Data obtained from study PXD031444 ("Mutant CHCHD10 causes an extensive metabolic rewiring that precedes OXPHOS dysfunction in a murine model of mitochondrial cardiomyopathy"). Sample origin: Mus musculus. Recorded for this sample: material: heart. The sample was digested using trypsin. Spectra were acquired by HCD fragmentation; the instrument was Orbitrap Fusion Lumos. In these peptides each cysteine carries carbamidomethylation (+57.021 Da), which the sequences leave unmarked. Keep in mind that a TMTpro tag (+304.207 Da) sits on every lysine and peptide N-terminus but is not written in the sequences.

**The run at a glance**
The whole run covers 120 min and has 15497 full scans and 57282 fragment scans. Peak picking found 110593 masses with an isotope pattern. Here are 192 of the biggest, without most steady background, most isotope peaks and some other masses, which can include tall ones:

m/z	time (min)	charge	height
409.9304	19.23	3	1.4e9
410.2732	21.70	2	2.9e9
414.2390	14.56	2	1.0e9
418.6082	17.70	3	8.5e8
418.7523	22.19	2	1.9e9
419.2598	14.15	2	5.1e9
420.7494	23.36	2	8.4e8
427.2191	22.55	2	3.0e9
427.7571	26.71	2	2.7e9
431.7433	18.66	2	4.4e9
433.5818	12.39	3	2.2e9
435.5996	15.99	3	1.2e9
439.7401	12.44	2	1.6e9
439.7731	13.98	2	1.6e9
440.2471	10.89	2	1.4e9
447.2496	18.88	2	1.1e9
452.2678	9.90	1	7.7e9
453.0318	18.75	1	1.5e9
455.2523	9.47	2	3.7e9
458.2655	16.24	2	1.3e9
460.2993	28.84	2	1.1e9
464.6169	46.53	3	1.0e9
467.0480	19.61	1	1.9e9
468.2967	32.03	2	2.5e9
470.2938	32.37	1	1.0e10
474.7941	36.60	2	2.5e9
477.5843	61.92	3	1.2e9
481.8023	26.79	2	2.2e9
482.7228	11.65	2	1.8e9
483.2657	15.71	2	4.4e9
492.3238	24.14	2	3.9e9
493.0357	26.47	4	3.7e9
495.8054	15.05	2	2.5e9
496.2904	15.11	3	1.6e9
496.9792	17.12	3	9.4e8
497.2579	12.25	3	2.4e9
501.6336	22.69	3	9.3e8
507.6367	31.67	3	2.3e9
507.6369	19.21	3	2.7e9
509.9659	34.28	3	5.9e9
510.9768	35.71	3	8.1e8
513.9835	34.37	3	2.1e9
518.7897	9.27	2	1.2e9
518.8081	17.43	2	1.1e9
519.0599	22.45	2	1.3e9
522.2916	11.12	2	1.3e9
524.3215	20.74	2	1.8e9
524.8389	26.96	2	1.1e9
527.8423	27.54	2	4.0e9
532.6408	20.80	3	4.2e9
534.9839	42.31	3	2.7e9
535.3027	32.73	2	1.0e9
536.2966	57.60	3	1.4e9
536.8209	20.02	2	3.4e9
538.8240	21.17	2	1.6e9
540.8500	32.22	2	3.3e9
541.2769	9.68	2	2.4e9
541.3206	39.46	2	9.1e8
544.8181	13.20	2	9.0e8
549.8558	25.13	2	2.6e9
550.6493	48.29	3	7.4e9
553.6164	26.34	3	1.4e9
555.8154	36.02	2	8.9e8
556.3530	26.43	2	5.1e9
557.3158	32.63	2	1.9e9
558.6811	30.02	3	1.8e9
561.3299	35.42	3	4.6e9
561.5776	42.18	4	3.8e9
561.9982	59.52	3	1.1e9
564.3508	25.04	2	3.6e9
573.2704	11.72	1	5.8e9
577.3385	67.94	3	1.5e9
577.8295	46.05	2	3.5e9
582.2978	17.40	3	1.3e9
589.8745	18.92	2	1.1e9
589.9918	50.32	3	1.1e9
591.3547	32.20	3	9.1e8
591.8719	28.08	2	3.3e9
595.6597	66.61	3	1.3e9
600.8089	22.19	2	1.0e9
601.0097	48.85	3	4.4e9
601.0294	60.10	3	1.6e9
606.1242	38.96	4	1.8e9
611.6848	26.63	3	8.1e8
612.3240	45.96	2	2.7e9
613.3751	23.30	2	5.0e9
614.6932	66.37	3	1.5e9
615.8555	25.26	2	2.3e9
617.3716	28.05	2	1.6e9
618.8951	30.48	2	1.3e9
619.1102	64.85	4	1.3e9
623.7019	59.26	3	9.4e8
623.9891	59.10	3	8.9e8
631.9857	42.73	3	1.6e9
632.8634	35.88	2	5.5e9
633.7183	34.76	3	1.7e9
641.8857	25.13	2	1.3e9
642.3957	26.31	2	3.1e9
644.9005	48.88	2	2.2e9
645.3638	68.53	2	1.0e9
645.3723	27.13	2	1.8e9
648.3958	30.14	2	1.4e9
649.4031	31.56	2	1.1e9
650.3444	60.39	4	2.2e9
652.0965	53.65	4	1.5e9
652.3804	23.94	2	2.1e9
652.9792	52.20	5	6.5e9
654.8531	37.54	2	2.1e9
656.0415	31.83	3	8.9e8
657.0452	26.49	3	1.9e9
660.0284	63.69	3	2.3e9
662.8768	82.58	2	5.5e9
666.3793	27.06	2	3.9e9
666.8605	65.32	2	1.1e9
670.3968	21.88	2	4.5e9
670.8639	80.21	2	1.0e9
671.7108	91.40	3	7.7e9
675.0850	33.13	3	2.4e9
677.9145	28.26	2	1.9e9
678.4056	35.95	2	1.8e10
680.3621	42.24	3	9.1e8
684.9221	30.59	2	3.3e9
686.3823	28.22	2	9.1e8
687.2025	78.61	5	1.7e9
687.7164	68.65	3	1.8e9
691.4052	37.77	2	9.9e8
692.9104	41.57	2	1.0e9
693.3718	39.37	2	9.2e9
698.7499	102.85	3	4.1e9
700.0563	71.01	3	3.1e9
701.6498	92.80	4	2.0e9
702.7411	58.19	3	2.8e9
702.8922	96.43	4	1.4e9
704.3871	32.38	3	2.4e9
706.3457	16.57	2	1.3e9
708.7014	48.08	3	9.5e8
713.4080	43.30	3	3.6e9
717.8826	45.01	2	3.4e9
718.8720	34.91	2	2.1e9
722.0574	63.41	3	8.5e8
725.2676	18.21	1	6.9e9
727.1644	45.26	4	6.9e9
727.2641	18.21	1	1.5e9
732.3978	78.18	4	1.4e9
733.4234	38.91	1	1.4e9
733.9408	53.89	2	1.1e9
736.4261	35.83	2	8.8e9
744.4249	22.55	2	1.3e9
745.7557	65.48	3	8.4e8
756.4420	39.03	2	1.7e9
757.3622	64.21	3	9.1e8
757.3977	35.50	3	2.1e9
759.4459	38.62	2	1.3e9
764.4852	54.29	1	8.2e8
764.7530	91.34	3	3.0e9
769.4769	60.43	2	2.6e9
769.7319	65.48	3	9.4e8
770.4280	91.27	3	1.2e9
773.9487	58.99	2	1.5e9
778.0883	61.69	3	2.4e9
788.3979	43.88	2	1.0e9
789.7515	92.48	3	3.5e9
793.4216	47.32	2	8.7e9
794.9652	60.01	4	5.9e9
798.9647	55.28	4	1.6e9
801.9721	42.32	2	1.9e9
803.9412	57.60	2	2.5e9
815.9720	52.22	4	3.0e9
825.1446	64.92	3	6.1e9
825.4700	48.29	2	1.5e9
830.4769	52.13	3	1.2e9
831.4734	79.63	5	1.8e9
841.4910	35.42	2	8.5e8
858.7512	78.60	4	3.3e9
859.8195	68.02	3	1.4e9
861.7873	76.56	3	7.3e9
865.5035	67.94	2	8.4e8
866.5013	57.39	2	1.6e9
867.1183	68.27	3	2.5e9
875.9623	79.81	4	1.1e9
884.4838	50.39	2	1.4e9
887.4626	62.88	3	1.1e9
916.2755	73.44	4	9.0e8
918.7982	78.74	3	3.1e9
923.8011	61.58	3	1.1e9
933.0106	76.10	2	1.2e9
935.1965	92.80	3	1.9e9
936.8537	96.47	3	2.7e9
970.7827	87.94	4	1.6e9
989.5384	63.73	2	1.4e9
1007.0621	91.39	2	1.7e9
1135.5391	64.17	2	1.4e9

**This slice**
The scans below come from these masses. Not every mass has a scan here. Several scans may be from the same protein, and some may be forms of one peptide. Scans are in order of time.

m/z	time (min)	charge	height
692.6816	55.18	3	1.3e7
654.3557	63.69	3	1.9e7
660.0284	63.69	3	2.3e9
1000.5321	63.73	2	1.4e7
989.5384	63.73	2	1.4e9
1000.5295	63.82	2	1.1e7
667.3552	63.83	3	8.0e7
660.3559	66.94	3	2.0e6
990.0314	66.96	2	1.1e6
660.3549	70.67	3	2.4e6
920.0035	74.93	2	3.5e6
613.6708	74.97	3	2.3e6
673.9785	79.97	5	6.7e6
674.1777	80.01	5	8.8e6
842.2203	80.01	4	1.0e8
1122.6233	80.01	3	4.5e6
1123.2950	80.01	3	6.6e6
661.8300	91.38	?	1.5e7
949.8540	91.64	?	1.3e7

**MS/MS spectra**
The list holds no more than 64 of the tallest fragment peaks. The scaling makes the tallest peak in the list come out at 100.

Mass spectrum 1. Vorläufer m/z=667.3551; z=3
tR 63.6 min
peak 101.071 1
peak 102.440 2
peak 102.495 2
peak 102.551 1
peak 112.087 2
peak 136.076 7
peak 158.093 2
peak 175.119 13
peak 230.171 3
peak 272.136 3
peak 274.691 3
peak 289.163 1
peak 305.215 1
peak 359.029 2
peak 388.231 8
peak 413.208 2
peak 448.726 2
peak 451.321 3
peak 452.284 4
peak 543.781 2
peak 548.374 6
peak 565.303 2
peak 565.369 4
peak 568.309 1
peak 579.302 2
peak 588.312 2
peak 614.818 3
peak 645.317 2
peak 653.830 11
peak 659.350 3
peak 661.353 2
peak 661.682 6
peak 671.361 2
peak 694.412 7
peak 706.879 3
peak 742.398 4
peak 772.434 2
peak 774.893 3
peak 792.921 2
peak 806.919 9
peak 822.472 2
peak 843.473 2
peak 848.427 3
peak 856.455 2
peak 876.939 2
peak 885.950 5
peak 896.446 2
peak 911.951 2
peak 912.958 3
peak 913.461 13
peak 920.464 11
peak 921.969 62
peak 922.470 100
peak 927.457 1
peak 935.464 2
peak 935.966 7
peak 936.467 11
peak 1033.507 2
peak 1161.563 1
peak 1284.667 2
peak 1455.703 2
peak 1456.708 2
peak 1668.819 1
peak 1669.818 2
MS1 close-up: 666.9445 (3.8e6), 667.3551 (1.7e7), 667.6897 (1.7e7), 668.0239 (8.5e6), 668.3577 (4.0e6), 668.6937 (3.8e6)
Marked peaks: nothing assigned
Interpretation: not identified

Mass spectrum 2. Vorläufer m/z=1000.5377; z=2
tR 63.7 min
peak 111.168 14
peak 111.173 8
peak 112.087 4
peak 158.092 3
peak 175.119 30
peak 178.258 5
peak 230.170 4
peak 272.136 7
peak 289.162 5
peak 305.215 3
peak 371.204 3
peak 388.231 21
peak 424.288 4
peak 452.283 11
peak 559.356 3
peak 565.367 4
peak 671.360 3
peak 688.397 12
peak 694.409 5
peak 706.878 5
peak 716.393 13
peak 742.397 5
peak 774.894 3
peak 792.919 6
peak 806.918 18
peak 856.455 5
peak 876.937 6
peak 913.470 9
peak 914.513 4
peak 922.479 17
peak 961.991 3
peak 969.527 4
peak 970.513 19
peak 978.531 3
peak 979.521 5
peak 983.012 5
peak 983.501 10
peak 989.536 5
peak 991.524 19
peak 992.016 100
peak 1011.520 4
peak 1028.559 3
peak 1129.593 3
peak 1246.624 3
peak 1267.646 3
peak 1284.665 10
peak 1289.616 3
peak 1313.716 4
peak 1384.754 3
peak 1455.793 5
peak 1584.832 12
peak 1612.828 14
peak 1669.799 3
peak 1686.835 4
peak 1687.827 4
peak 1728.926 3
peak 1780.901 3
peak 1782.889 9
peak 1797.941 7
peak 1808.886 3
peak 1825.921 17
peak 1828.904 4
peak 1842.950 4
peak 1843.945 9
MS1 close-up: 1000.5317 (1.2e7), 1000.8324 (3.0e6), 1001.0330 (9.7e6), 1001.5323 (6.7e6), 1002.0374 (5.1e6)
Marked peaks:
y1 +R	175.119
y2 +N	289.162
y3 +V	388.231
y9	914.513
y12 +QQN	1284.665
y14(2+) +LE[Cation:Na]	774.894
b1 +F	452.283
b2 +L	565.367
b3 +E[Cation:Na]	716.393
b12	1612.828
y1-NH3	158.092
y2-NH3	272.136
y3-NH3	371.204
y10-NH3	1011.520
y12-NH3	1267.646
a1	424.288
a3	688.397
a12	1584.832
prec-H2O(2+)	991.524
prec-NH3(2+)	992.016
immonium R-NH3	112.087
cleaved tag	305.215
Interpretation: FLEQQNAALAAEVNR plus a sodium ion in place of a proton (+21.982 Da), site not determined [0.90]
Protein: Desmin (Des, P31001)

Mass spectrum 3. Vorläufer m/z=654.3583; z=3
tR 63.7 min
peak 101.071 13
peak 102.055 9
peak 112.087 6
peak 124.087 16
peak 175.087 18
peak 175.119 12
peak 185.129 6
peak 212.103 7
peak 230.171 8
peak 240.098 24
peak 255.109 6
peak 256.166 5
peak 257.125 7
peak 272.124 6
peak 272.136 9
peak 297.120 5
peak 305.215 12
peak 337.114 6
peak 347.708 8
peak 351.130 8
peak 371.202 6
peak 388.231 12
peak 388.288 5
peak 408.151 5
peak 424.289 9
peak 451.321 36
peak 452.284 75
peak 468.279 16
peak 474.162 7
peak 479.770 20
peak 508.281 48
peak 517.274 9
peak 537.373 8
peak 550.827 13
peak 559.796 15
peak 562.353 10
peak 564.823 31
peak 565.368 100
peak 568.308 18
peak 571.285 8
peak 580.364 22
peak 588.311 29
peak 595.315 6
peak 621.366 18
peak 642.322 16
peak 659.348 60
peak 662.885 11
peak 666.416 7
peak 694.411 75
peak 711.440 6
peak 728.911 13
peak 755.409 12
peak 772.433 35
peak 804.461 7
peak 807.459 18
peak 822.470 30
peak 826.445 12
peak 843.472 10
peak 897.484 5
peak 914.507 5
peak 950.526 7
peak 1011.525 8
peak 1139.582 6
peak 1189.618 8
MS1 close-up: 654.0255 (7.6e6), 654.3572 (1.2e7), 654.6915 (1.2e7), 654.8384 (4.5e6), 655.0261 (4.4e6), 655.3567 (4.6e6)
Compared with scan 2, this peptide measures about 39.01 Da lighter. The peaks in common include that scan's b1, b2, y1, y3 and y9.
Marked peaks:
y1 +R	175.119
y3 +VN	388.231
y4 +E	517.274
y5 +A	588.311
y6 +A	659.348
y7 +L	772.433
y8 +A	843.472
y9 +A	914.507
y10 +N[Ammonia-loss]	1011.525
y11 +Q	1139.582
b1 +F	452.284
b2 +L	565.368
b3 +E	694.411
b4 +Q	822.470
b5 +Q	950.526
b8 +N[Ammonia-loss]AA	1189.618
y2-NH3	272.136
y3-NH3	371.202
y5-NH3	571.285
y6-NH3	642.322
y7-NH3	755.409
y8-NH3	826.445
y9-NH3	897.484
b4-H2O	804.461
a1	424.289
a2	537.373
a3	666.416
int AL	185.129
int N[Ammonia-loss]AA	240.098
int AAL	256.166
int QQ	257.125
int AAE	272.124
int QN[Ammonia-loss]A	297.120
immonium Q	101.071
immonium E	102.055
immonium R-NH3	112.087
cleaved tag	305.215
Interpretation: FLEQQN[Ammonia-loss]AALAAEVNR [0.85]
Protein: Desmin (Des, P31001)

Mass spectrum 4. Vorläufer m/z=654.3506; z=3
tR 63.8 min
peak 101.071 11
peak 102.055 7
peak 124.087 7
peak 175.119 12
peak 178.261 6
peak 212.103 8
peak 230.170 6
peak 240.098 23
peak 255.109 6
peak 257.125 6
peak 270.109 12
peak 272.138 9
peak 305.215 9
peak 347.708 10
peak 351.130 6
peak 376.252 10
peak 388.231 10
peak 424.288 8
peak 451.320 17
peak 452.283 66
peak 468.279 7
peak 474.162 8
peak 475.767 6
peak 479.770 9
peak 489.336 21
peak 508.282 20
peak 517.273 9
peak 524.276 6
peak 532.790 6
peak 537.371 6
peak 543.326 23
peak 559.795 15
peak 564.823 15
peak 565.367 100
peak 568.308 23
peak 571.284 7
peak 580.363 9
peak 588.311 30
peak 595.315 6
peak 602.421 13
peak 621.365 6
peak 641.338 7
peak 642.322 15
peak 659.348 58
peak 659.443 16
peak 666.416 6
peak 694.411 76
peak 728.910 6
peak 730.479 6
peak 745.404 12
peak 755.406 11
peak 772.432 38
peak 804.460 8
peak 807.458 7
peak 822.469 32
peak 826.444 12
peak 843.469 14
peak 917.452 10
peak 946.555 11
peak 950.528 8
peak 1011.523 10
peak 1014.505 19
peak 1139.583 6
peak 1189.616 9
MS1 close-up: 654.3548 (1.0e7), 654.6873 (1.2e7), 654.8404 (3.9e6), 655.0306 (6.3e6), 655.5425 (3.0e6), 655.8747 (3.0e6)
The same precursor as scan 3 and at about the same time. Recurring here: that scan's y3, y4, y5, y6, y7, y8, y10 and y11.
Marked peaks:
y1 +R	175.119
y3 +VN	388.231
y4 +E	517.273
y5 +A	588.311
y6 +A	659.348
y7 +L	772.432
y8 +A	843.469
y10 +N[Ammonia-loss]A	1011.523
y11 +Q	1139.583
b1 +F	452.283
b2 +L	565.367
b3 +E	694.411
b4 +Q	822.469
b5 +Q	950.528
b8 +N[Ammonia-loss]AA	1189.616
y2-NH3	272.138
y5-NH3	571.284
y6-H2O	641.338
y6-NH3	642.322
y7-NH3	755.406
y8-NH3	826.444
b4-H2O	804.460
a1	424.288
a2	537.371
a3	666.416
int N[Ammonia-loss]AA	240.098
int QQ	257.125
immonium Q	101.071
immonium E	102.055
cleaved tag	305.215
Interpretation: FLEQQN[Ammonia-loss]AALAAEVNR [0.70]
Protein: Desmin (Des, P31001), if the peptide is right

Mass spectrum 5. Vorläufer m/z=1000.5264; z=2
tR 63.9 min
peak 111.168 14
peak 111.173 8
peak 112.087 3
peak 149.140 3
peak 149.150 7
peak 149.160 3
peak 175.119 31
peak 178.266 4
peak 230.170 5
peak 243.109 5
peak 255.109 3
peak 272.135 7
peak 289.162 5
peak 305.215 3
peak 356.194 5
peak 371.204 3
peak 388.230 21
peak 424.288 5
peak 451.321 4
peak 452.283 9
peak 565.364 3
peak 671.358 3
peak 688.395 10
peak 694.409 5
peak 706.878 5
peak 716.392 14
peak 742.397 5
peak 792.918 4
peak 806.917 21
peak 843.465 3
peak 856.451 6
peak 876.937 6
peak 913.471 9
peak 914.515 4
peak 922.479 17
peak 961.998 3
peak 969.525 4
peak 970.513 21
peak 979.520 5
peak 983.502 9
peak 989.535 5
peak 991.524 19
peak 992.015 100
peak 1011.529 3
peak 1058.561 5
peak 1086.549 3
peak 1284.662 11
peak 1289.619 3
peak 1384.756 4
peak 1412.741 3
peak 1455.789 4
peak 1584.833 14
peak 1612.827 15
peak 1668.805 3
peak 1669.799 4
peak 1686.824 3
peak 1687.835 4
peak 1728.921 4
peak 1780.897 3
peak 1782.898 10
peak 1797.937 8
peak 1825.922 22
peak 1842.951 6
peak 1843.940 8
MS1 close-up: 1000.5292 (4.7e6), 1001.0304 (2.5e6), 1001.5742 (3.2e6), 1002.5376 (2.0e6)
Same precursor as scan 2 and at about the same time. The peaks in common include that scan's b2, b3, b12, y1, y2, y3, y9 and y12.
Marked peaks:
y1 +R	175.119
y2 +N	289.162
y3 +V	388.230
y8	843.465
y9 +A	914.515
y12 +QQN	1284.662
b1 +F	452.283
b2 +L	565.364
b3 +E[Cation:Na]	716.392
b6 +QQN	1086.549
b10	1412.741
b12 +AE	1612.827
b14 +VN	1825.922
y2-NH3	272.135
y3-NH3	371.204
y10-NH3	1011.529
a1	424.288
a3	688.395
a6	1058.561
a10	1384.756
a12	1584.833
a14	1797.937
prec-H2O(2+)	991.524
prec-NH3(2+)	992.015
int QN	243.109
immonium R-NH3	112.087
cleaved tag	305.215
Interpretation: FLEQQNAALAAEVNR, carrying a sodium ion in place of a proton (+21.982 Da) at an undetermined site [0.90]
Protein: Desmin (Des, P31001)

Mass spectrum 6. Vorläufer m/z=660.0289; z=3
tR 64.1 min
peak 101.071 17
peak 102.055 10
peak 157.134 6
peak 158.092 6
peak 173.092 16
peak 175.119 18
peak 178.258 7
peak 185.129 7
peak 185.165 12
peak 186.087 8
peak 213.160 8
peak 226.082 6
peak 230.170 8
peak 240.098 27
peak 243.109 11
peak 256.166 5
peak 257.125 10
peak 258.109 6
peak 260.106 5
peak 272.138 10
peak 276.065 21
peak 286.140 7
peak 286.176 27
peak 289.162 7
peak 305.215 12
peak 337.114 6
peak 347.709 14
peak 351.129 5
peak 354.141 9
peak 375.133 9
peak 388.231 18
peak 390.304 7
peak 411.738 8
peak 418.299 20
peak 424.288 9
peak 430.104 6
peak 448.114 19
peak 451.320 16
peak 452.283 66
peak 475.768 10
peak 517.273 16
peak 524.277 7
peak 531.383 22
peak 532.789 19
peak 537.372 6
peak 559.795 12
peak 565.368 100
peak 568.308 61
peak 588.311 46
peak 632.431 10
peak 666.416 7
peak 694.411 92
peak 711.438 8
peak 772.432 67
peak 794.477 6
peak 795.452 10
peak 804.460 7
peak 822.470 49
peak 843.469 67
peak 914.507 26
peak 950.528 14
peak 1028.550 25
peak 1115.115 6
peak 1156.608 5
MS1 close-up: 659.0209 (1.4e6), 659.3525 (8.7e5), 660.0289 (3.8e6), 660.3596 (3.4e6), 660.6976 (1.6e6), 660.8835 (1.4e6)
Compared with scan 3, this peptide measures about 17.01 Da heavier. Shared peaks include scan 3's b5, y1, y3, y4, y5, y7, y8 and y9. Moved by the same mass: that scan's y10 to 1028.550, y11 to 1156.608.
Marked peaks:
y1 +R	175.119
y2 +N	289.162
y3 +V	388.231
y4 +E	517.273
y5 +A	588.311
y7 +LA	772.432
y8 +A	843.469
y9 +A	914.507
y10 +N	1028.550
y11 +Q	1156.608
b1 +F	452.283
b2 +L	565.368
b3 +E	694.411
b4 +Q	822.470
b5 +Q	950.528
y1-NH3	158.092
y2-NH3	272.138
b4-H2O	804.460
a1	424.288
a2	537.372
a3	666.416
a4	794.477
int AL-CO	157.134
int AL	185.129
int NA	186.087
int EQ-H2O	240.098
int QN	243.109
int AAL	256.166
int QQ	257.125
int EQ	258.109
immonium Q	101.071
immonium E	102.055
cleaved tag	305.215
Interpretation: FLEQQNAALAAEVNR [0.99]
Protein: Desmin (Des, P31001)

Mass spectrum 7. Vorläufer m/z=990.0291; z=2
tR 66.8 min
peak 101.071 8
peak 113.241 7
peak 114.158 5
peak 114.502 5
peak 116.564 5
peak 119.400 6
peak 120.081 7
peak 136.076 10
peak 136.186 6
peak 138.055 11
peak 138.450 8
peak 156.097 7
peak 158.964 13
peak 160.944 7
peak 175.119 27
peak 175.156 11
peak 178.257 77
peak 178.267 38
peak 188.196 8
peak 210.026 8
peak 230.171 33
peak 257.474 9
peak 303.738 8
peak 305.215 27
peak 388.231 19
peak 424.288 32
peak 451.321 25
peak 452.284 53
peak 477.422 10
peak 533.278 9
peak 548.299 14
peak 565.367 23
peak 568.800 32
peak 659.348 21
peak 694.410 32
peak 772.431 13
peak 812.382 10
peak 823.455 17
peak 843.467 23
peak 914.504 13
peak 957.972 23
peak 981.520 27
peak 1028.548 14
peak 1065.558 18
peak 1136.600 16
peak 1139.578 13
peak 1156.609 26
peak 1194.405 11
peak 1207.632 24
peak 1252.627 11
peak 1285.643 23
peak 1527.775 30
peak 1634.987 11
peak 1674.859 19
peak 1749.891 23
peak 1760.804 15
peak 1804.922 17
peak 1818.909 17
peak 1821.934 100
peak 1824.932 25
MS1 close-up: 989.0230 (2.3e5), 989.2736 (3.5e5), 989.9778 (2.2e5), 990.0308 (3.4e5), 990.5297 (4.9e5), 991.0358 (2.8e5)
Relative to scan 6, the neutral mass is about 0.98 Da heavier. Shared peaks include that scan's b3, y1, y3, y7, y8, y9, y10 and y11. Moved by the same mass: scan 6's b4 to 823.455.
Marked peaks:
y1 +R	175.119
y3 +VN	388.231
y6 +AAE	659.348
y7 +L	772.431
y8 +A	843.467
y9 +A	914.504
y10 +N	1028.548
y11 +Q	1156.609
y12 +Q[Deamidated]	1285.643
y14 +LE	1527.775
b1 +F	452.284
b2 +L	565.367
b3 +E	694.410
b4 +Q[Deamidated]	823.455
b6 +QN	1065.558
b7 +A	1136.600
b8 +A	1207.632
y11-NH3	1139.578
a1	424.288
prec-NH3(2+)	981.520
immonium Q	101.071
immonium F	120.081
cleaved tag	305.215
Interpretation: FLEQ[Deamidated]QNAALAAEVNR [0.99]
Protein: Desmin (Des, P31001)

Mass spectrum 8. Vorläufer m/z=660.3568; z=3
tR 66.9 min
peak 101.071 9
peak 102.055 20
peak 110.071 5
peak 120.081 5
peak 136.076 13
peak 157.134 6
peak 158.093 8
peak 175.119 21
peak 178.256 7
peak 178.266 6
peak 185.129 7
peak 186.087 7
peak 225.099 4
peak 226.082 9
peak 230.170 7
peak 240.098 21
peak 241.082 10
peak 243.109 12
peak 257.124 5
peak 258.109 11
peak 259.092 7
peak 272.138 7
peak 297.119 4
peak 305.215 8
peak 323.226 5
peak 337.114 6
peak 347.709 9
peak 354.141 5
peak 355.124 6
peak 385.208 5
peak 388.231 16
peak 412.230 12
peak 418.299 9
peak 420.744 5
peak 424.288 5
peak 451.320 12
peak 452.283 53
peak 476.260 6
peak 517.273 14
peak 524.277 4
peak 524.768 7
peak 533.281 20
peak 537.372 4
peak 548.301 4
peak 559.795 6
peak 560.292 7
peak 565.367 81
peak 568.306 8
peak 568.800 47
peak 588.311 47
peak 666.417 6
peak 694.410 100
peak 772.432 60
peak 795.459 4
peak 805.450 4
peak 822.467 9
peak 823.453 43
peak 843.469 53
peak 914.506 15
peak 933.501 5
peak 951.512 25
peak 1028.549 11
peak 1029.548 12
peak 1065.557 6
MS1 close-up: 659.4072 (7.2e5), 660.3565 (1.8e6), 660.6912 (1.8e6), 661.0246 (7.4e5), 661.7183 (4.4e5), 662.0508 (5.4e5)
The same neutral mass as scan 7, in a different charge state and at about the same time. Recurring here: scan 7's b4, b6, y1, y3, y7, y8, y9 and y10.
Marked peaks:
y1 +R	175.119
y3 +VN	388.231
y4 +E	517.273
y5 +A	588.311
y7 +LA	772.432
y8 +A	843.469
y9 +A	914.506
y10 +N	1028.549
b1 +F	452.283
b2 +L	565.367
b3 +E	694.410
b4 +Q[Deamidated]	823.453
b5 +Q	951.512
b6 +N	1065.557
y1-NH3	158.093
y2-NH3	272.138
b4-H2O	805.450
b5-H2O	933.501
a1	424.288
a2	537.372
a3	666.417
a4	795.459
int AL-CO	157.134
int AL	185.129
int NA	186.087
int EQ[Deamidated]-H2O	241.082
int QN	243.109
int NAA	257.124
int Q[Deamidated]Q	258.109
int EQ[Deamidated]	259.092
int LAAE	385.208
immonium Q	101.071
immonium E	102.055
immonium F	120.081
cleaved tag	305.215
y10 M+1	1029.548
Interpretation: FLEQ[Deamidated]QNAALAAEVNR [0.95]
Protein: Desmin (Des, P31001)

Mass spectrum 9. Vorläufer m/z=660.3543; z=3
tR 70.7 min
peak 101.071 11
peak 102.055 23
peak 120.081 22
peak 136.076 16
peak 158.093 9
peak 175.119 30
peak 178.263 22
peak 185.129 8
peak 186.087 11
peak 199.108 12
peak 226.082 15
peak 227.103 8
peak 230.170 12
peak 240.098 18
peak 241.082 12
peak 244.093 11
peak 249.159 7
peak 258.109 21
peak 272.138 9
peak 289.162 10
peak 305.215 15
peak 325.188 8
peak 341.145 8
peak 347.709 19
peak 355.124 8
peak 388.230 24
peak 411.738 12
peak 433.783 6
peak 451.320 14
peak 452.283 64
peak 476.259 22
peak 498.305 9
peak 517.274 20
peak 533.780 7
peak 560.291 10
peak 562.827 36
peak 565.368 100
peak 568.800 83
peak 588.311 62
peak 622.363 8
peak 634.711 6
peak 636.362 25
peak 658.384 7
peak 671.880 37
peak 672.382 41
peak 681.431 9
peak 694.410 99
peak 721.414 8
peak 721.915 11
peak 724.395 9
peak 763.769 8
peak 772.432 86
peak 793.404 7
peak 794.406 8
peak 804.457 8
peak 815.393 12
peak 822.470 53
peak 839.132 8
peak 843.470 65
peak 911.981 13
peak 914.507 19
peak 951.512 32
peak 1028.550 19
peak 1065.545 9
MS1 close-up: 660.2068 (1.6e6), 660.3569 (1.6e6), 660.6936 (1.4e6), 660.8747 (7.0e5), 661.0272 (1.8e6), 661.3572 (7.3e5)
The same neutral mass as scan 7, at another charge, but 4 min later. A modification may sit on another residue here, which would move the fragments between the two sites. Recurring here: scan 7's b3, b6, y1, y3, y7, y8, y9 and y10.
Marked peaks:
y1 +R	175.119
y2 +N	289.162
y3 +V	388.230
y4 +E	517.274
y5 +A	588.311
y7 +LA	772.432
y8 +A	843.470
y9 +A	914.507
y10 +N	1028.550
b1 +F	452.283
b2 +L	565.368
b3 +E	694.410
b4 +Q	822.470
b5 +Q[Deamidated]	951.512
b6 +N	1065.545
y1-NH3	158.093
y2-NH3	272.138
b4-H2O	804.457
int AL	185.129
int NA	186.087
int EQ-H2O	240.098
int Q[Deamidated]N	244.093
int EQ	258.109
immonium Q	101.071
immonium E	102.055
immonium F	120.081
cleaved tag	305.215
Interpretation: FLEQQ[Deamidated]NAALAAEVNR [0.99]
Protein: Desmin (Des, P31001)

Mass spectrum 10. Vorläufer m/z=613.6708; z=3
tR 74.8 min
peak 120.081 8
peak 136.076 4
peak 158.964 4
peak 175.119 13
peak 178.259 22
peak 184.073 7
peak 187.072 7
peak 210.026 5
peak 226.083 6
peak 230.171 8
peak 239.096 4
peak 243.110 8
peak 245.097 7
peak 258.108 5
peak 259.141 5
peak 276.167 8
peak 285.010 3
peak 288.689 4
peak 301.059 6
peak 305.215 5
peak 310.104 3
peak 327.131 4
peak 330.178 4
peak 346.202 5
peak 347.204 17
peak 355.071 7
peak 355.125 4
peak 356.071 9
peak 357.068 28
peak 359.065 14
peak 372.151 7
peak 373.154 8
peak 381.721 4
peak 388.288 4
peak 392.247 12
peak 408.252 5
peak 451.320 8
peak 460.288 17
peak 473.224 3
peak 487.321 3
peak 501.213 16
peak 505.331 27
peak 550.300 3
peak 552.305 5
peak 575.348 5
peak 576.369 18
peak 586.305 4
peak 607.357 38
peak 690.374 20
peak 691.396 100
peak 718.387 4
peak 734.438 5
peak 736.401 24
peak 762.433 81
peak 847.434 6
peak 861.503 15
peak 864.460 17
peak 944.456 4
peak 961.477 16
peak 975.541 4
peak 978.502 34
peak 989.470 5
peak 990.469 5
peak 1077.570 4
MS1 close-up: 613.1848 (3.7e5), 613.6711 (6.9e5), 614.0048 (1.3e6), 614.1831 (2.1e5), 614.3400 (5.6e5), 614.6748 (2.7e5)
Marked peaks:
y1 +R	175.119
y2 +T	276.167
y3 +A	347.204
y4 +L	460.288
y5 +F	607.357
y6 +E	736.401
y7 +Q	864.460
y8 +N	978.502
y9 +V	1077.570
b1 +S	392.247
b2 +L	505.331
b3 +A	576.369
b4 +D	691.396
b5 +A	762.433
b6 +V	861.503
b7 +N	975.541
y2-NH3	259.141
y3-NH3	330.178
y6-H2O	718.387
y7-NH3	847.434
y8-NH3	961.477
b2-H2O	487.321
a5	734.438
int AD	187.072
int NQ	243.110
int QE	258.108
int NQE	372.151
immonium F	120.081
cleaved tag	305.215
Interpretation: SLADAVNQEFLATR [0.99]
Protein: Desmin (Des, P31001)

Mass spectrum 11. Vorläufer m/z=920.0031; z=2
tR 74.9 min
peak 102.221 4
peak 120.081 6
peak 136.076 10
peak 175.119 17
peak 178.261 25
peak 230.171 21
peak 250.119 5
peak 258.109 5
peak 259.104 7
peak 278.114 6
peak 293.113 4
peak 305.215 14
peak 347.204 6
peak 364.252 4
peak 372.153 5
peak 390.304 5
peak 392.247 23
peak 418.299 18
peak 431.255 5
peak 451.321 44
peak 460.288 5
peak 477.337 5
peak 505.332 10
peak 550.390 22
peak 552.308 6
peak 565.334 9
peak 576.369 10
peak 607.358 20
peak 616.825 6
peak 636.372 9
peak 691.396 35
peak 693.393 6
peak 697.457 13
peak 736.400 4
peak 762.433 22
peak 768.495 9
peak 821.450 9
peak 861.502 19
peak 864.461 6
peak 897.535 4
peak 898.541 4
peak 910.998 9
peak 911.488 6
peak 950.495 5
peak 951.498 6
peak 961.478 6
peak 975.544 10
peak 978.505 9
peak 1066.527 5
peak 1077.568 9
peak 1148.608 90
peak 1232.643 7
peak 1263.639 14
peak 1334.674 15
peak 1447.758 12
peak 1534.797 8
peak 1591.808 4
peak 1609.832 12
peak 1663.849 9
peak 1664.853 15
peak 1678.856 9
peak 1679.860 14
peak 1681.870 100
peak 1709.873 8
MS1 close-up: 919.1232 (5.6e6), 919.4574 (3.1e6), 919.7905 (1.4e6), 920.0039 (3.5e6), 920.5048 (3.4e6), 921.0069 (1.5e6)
Same neutral mass as scan 10, at another charge and at about the same time. The peaks in common include that scan's y1, y3, y4, y5, y6, y7, y8 and y9.
Marked peaks:
y1 +R	175.119
y3 +AT	347.204
y4 +L	460.288
y5 +F	607.358
y6 +E	736.400
y7 +Q	864.461
y8 +N	978.505
y9 +V	1077.568
y10 +A	1148.608
y11 +D	1263.639
y12 +A	1334.674
y13 +L	1447.758
b1 +S	392.247
b2 +L	505.332
b3 +A	576.369
b4 +D	691.396
b5 +A	762.433
b6 +V	861.502
b7 +N	975.544
b9 +QE	1232.643
y8-NH3	961.478
a1	364.252
a2	477.337
prec-H2O(2+)	910.998
prec-NH3(2+)	911.488
int QE	258.109
int NQE	372.153
immonium F	120.081
cleaved tag	305.215
Interpretation: SLADAVNQEFLATR [0.99]
Protein: Desmin (Des, P31001)

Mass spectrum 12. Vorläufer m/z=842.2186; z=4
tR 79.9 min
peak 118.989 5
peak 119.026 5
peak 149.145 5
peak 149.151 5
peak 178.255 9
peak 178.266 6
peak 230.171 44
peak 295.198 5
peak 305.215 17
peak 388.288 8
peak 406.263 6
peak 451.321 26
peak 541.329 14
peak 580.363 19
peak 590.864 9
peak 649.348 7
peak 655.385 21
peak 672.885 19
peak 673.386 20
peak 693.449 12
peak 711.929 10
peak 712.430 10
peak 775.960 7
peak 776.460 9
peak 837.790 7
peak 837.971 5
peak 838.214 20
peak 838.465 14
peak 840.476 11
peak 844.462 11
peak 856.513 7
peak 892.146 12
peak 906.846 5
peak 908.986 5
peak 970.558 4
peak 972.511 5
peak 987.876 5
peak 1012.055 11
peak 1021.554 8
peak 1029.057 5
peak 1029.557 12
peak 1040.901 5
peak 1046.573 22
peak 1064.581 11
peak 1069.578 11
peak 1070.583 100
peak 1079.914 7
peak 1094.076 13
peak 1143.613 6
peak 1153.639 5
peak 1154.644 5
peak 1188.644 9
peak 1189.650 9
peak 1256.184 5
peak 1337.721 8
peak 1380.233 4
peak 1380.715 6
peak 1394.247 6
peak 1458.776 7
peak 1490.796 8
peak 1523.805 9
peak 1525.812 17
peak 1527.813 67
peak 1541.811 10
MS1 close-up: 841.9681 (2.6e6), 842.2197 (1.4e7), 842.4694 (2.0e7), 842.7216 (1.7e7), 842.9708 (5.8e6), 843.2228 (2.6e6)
Marked peaks:
y1 +K	451.321
y2 +E	580.363
y3 +I	693.449
y4 +Y	856.513
y5 +N	970.558
y8(2+) +RFA	672.885
y13(2+)	972.511
y14(2+) +L	1029.057
b1 +T	406.263
b3 +NE	649.348
b4(2+) +K	541.329
b5(2+) +V	590.864
b6(2+) +E	655.385
b7(2+) +L	711.929
b8(2+) +Q	775.960
b9(2+) +E	840.476
b15-H2O(2+)	1189.650
prec-NH3(4+)	837.971
cleaved tag	305.215
y8(2+) M+1	673.386
b7(2+) M+1	712.430
b8(2+) M+1	776.460
prec-NH3(4+) M+1	838.214
prec-NH3(4+) M+2	838.465
y14(2+) M+1	1029.557
Interpretation: TNEKVELQELNDRFANYIEK [0.99]
Protein: Desmin (Des, P31001)

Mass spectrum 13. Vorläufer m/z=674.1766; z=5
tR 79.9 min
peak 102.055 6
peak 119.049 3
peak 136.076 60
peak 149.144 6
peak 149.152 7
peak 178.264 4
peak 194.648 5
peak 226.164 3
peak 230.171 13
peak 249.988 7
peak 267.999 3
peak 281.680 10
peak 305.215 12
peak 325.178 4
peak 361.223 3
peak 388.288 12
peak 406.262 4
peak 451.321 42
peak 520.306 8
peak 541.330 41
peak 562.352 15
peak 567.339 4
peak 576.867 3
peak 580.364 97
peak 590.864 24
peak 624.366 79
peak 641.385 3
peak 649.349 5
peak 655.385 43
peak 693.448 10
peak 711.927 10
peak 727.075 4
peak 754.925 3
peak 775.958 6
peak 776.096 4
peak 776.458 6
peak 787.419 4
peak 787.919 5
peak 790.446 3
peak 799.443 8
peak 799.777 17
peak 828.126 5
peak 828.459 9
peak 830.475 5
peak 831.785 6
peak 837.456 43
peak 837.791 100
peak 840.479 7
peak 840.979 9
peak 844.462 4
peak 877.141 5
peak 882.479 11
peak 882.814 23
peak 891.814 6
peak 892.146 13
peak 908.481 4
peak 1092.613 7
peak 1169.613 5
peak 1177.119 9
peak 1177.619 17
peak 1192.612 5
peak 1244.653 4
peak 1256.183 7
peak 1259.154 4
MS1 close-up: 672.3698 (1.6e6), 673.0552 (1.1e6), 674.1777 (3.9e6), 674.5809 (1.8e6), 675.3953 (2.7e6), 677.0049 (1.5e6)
Marked peaks:
y1 +K	451.321
y1(2+)	226.164
y2 +E	580.364
y3 +I	693.448
y10(2+)	787.419
y12(2+) +EL	908.481
b1 +T	406.262
b2 +N	520.306
b3 +E	649.349
b4(2+) +K	541.330
b5(2+) +V	590.864
b6(2+) +E	655.385
b7(2+) +L	711.927
b8(2+) +Q	775.958
b9(2+) +E	840.479
b15(3+)	799.443
b16(3+) +N	837.456
b17(3+) +Y	891.814
y2-H2O	562.352
y2-H2O(2+)	281.680
immonium E	102.055
immonium Y	136.076
cleaved tag	305.215
b8(2+) M+1	776.458
y10(2+) M+1	787.919
b15(3+) M+1	799.777
b16(3+) M+1	837.791
b9(2+) M+1	840.979
b17(3+) M+1	892.146
Interpretation: TNEKVELQELNDRFANYIEK selected as M+1 [0.35]; or TNEKVELQELN[Deamidated]DRFANYIEK [0.25]; or TNEKVELQELNDRFAN[Deamidated]YIEK [0.25]
Protein: Desmin (Des, P31001)

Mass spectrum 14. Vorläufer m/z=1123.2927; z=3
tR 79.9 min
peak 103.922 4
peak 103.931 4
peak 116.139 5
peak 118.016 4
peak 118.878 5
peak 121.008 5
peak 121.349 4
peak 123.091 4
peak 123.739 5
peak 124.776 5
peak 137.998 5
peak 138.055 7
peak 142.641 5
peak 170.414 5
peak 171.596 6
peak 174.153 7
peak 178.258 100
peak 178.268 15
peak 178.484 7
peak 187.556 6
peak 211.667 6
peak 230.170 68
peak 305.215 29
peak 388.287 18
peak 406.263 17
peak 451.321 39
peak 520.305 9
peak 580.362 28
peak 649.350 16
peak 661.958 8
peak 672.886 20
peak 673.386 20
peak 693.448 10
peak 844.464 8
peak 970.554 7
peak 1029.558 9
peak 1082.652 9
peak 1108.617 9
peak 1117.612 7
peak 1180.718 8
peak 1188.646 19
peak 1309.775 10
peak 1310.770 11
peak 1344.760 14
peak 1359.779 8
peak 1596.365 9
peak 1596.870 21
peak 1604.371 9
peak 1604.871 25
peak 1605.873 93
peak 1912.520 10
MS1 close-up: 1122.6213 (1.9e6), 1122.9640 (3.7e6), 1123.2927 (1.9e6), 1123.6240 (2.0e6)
Marked peaks:
y1 +K	451.321
y2 +E	580.362
y3 +I	693.448
y5 +NY	970.554
y8 +RFA	1344.760
y8(2+)	672.886
b1 +T	406.263
b2 +N	520.305
b3 +E	649.350
b5 +KV	1180.718
cleaved tag	305.215
y8(2+) M+1	673.386
Interpretation: TNEKVELQELNDRFANYIEK selected as M+2 [0.90]; or TNEKVELQELN[Deamidated]DRFANYIEK selected as M+1 [0.05]
The 1 Da shift has two readings: isotope or deamidation.
Protein: Desmin (Des, P31001)

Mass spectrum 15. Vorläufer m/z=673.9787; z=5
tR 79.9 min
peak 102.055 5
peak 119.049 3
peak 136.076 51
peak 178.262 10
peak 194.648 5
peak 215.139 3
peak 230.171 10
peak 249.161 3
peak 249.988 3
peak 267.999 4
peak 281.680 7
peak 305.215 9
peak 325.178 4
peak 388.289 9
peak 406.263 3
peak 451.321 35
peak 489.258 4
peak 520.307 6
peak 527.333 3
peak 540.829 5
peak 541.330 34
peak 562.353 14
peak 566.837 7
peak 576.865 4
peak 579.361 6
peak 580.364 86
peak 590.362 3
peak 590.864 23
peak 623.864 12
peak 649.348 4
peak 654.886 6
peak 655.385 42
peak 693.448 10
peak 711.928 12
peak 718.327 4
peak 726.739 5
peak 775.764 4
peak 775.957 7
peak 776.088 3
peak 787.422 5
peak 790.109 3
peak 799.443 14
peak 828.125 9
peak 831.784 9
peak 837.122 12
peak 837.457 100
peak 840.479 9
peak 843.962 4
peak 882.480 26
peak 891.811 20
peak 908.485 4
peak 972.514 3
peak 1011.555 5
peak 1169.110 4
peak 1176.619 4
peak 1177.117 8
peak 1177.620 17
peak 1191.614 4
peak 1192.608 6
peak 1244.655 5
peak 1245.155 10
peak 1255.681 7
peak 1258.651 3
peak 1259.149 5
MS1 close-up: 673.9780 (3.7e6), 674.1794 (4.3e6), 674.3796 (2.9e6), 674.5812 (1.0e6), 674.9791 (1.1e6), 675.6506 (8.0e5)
The same neutral mass as scan 12, at another charge and at about the same time. Shared peaks include that scan's b6(2+), b7(2+), b8(2+), b9(2+), y1, y2, y3 and y13(2+).
Marked peaks:
y1 +K	451.321
y2 +E	580.364
y3 +I	693.448
y10(2+)	787.422
y11(2+) +L	843.962
y12(2+) +E	908.485
y13(2+) +Q	972.514
b1 +T	406.263
b2 +N	520.307
b3 +E	649.348
b4(2+) +K	541.330
b5(2+) +V	590.864
b6(2+) +E	655.385
b7(2+) +L	711.928
b8(2+) +Q	775.957
b9(2+) +E	840.479
b12(2+) +LND	1011.555
b13(3+) +R	726.739
b14(3+) +F	775.764
b15(3+) +A	799.443
b16(2+) +N	1255.681
b16(3+)	837.457
b17(3+) +Y	891.811
y2-H2O	562.353
y2-H2O(2+)	281.680
int RFAN	489.258
immonium E	102.055
immonium Y	136.076
cleaved tag	305.215
Interpretation: TNEKVELQELNDRFANYIEK [0.99]
Protein: Desmin (Des, P31001)

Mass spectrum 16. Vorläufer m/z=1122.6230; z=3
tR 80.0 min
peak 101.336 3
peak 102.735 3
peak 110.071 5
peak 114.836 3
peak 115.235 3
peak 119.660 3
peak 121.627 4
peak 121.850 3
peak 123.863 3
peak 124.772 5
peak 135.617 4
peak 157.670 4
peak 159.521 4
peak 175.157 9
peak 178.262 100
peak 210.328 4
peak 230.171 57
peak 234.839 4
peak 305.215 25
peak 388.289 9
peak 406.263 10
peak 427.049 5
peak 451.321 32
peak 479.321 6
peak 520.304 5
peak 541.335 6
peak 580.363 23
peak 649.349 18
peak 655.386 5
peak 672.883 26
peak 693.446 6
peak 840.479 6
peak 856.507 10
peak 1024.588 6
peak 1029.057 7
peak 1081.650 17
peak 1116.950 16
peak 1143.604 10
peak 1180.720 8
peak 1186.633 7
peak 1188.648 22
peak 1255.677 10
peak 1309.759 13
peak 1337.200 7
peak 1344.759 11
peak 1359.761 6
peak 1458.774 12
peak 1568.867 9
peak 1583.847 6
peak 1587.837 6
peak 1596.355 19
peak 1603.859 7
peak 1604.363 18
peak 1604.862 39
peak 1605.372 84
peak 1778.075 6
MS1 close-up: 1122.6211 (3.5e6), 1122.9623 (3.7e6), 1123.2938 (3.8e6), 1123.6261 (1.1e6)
The same neutral mass as scan 12, in a different charge state and at about the same time. Recurring here: scan 12's b6(2+), b9(2+), y1, y2, y3, y4, y8(2+) and y14(2+).
Marked peaks:
y1 +K	451.321
y2 +E	580.363
y3 +I	693.446
y4 +Y	856.507
y7 +FAN	1188.648
y8 +R	1344.759
y8(2+)	672.883
y14(2+)	1029.057
b1 +T	406.263
b2 +N	520.304
b3 +E	649.349
b4 +K	1081.650
b4(2+)	541.335
b5 +V	1180.720
b6 +E	1309.759
b6(2+)	655.386
b9(2+) +LQE	840.479
b16(2+)	1255.677
b17(2+) +Y	1337.200
prec-NH3(3+)	1116.950
cleaved tag	305.215
Interpretation: TNEKVELQELNDRFANYIEK [0.99]
Protein: Desmin (Des, P31001)

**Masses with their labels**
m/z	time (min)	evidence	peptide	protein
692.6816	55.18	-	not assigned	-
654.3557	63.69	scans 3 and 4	FLEQQN[Ammonia-loss]AALAAEVNR	Des
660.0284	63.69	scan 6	FLEQQNAALAAEVNR	Des
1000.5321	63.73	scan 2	FLEQQNAALAAEVNR, carrying a sodium ion in place of a proton (+21.982 Da) at an undetermined site	Des
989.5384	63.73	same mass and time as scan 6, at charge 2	FLEQQNAALAAEVNR	Des
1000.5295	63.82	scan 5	FLEQQNAALAAEVNR plus a sodium ion in place of a proton (+21.982 Da), site not determined	Des
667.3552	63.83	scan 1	not assigned	-
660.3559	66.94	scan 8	FLEQ[Deamidated]QNAALAAEVNR	Des
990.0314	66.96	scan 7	FLEQ[Deamidated]QNAALAAEVNR	Des
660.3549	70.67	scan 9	FLEQQ[Deamidated]NAALAAEVNR	Des
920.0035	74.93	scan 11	SLADAVNQEFLATR	Des
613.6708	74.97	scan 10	SLADAVNQEFLATR	Des
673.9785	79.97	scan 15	TNEKVELQELNDRFANYIEK	Des
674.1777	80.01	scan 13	TNEKVELQELNDRFANYIEK selected as M+1 (modification uncertain)	Des
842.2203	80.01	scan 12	TNEKVELQELNDRFANYIEK	Des
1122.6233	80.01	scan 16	TNEKVELQELNDRFANYIEK	Des
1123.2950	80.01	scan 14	TNEKVELQELNDRFANYIEK selected as M+2	Des
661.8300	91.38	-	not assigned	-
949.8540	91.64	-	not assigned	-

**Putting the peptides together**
- Scans 2, 3, 5, 6, 7, 8, 9, 10, 11, 12, 13, 14, 15 and 16: 3 peptides of Desmin (Des, P31001). These scans cover residues 91-124 and 127-141 of its 469 residues. Scan 4 may belong here too.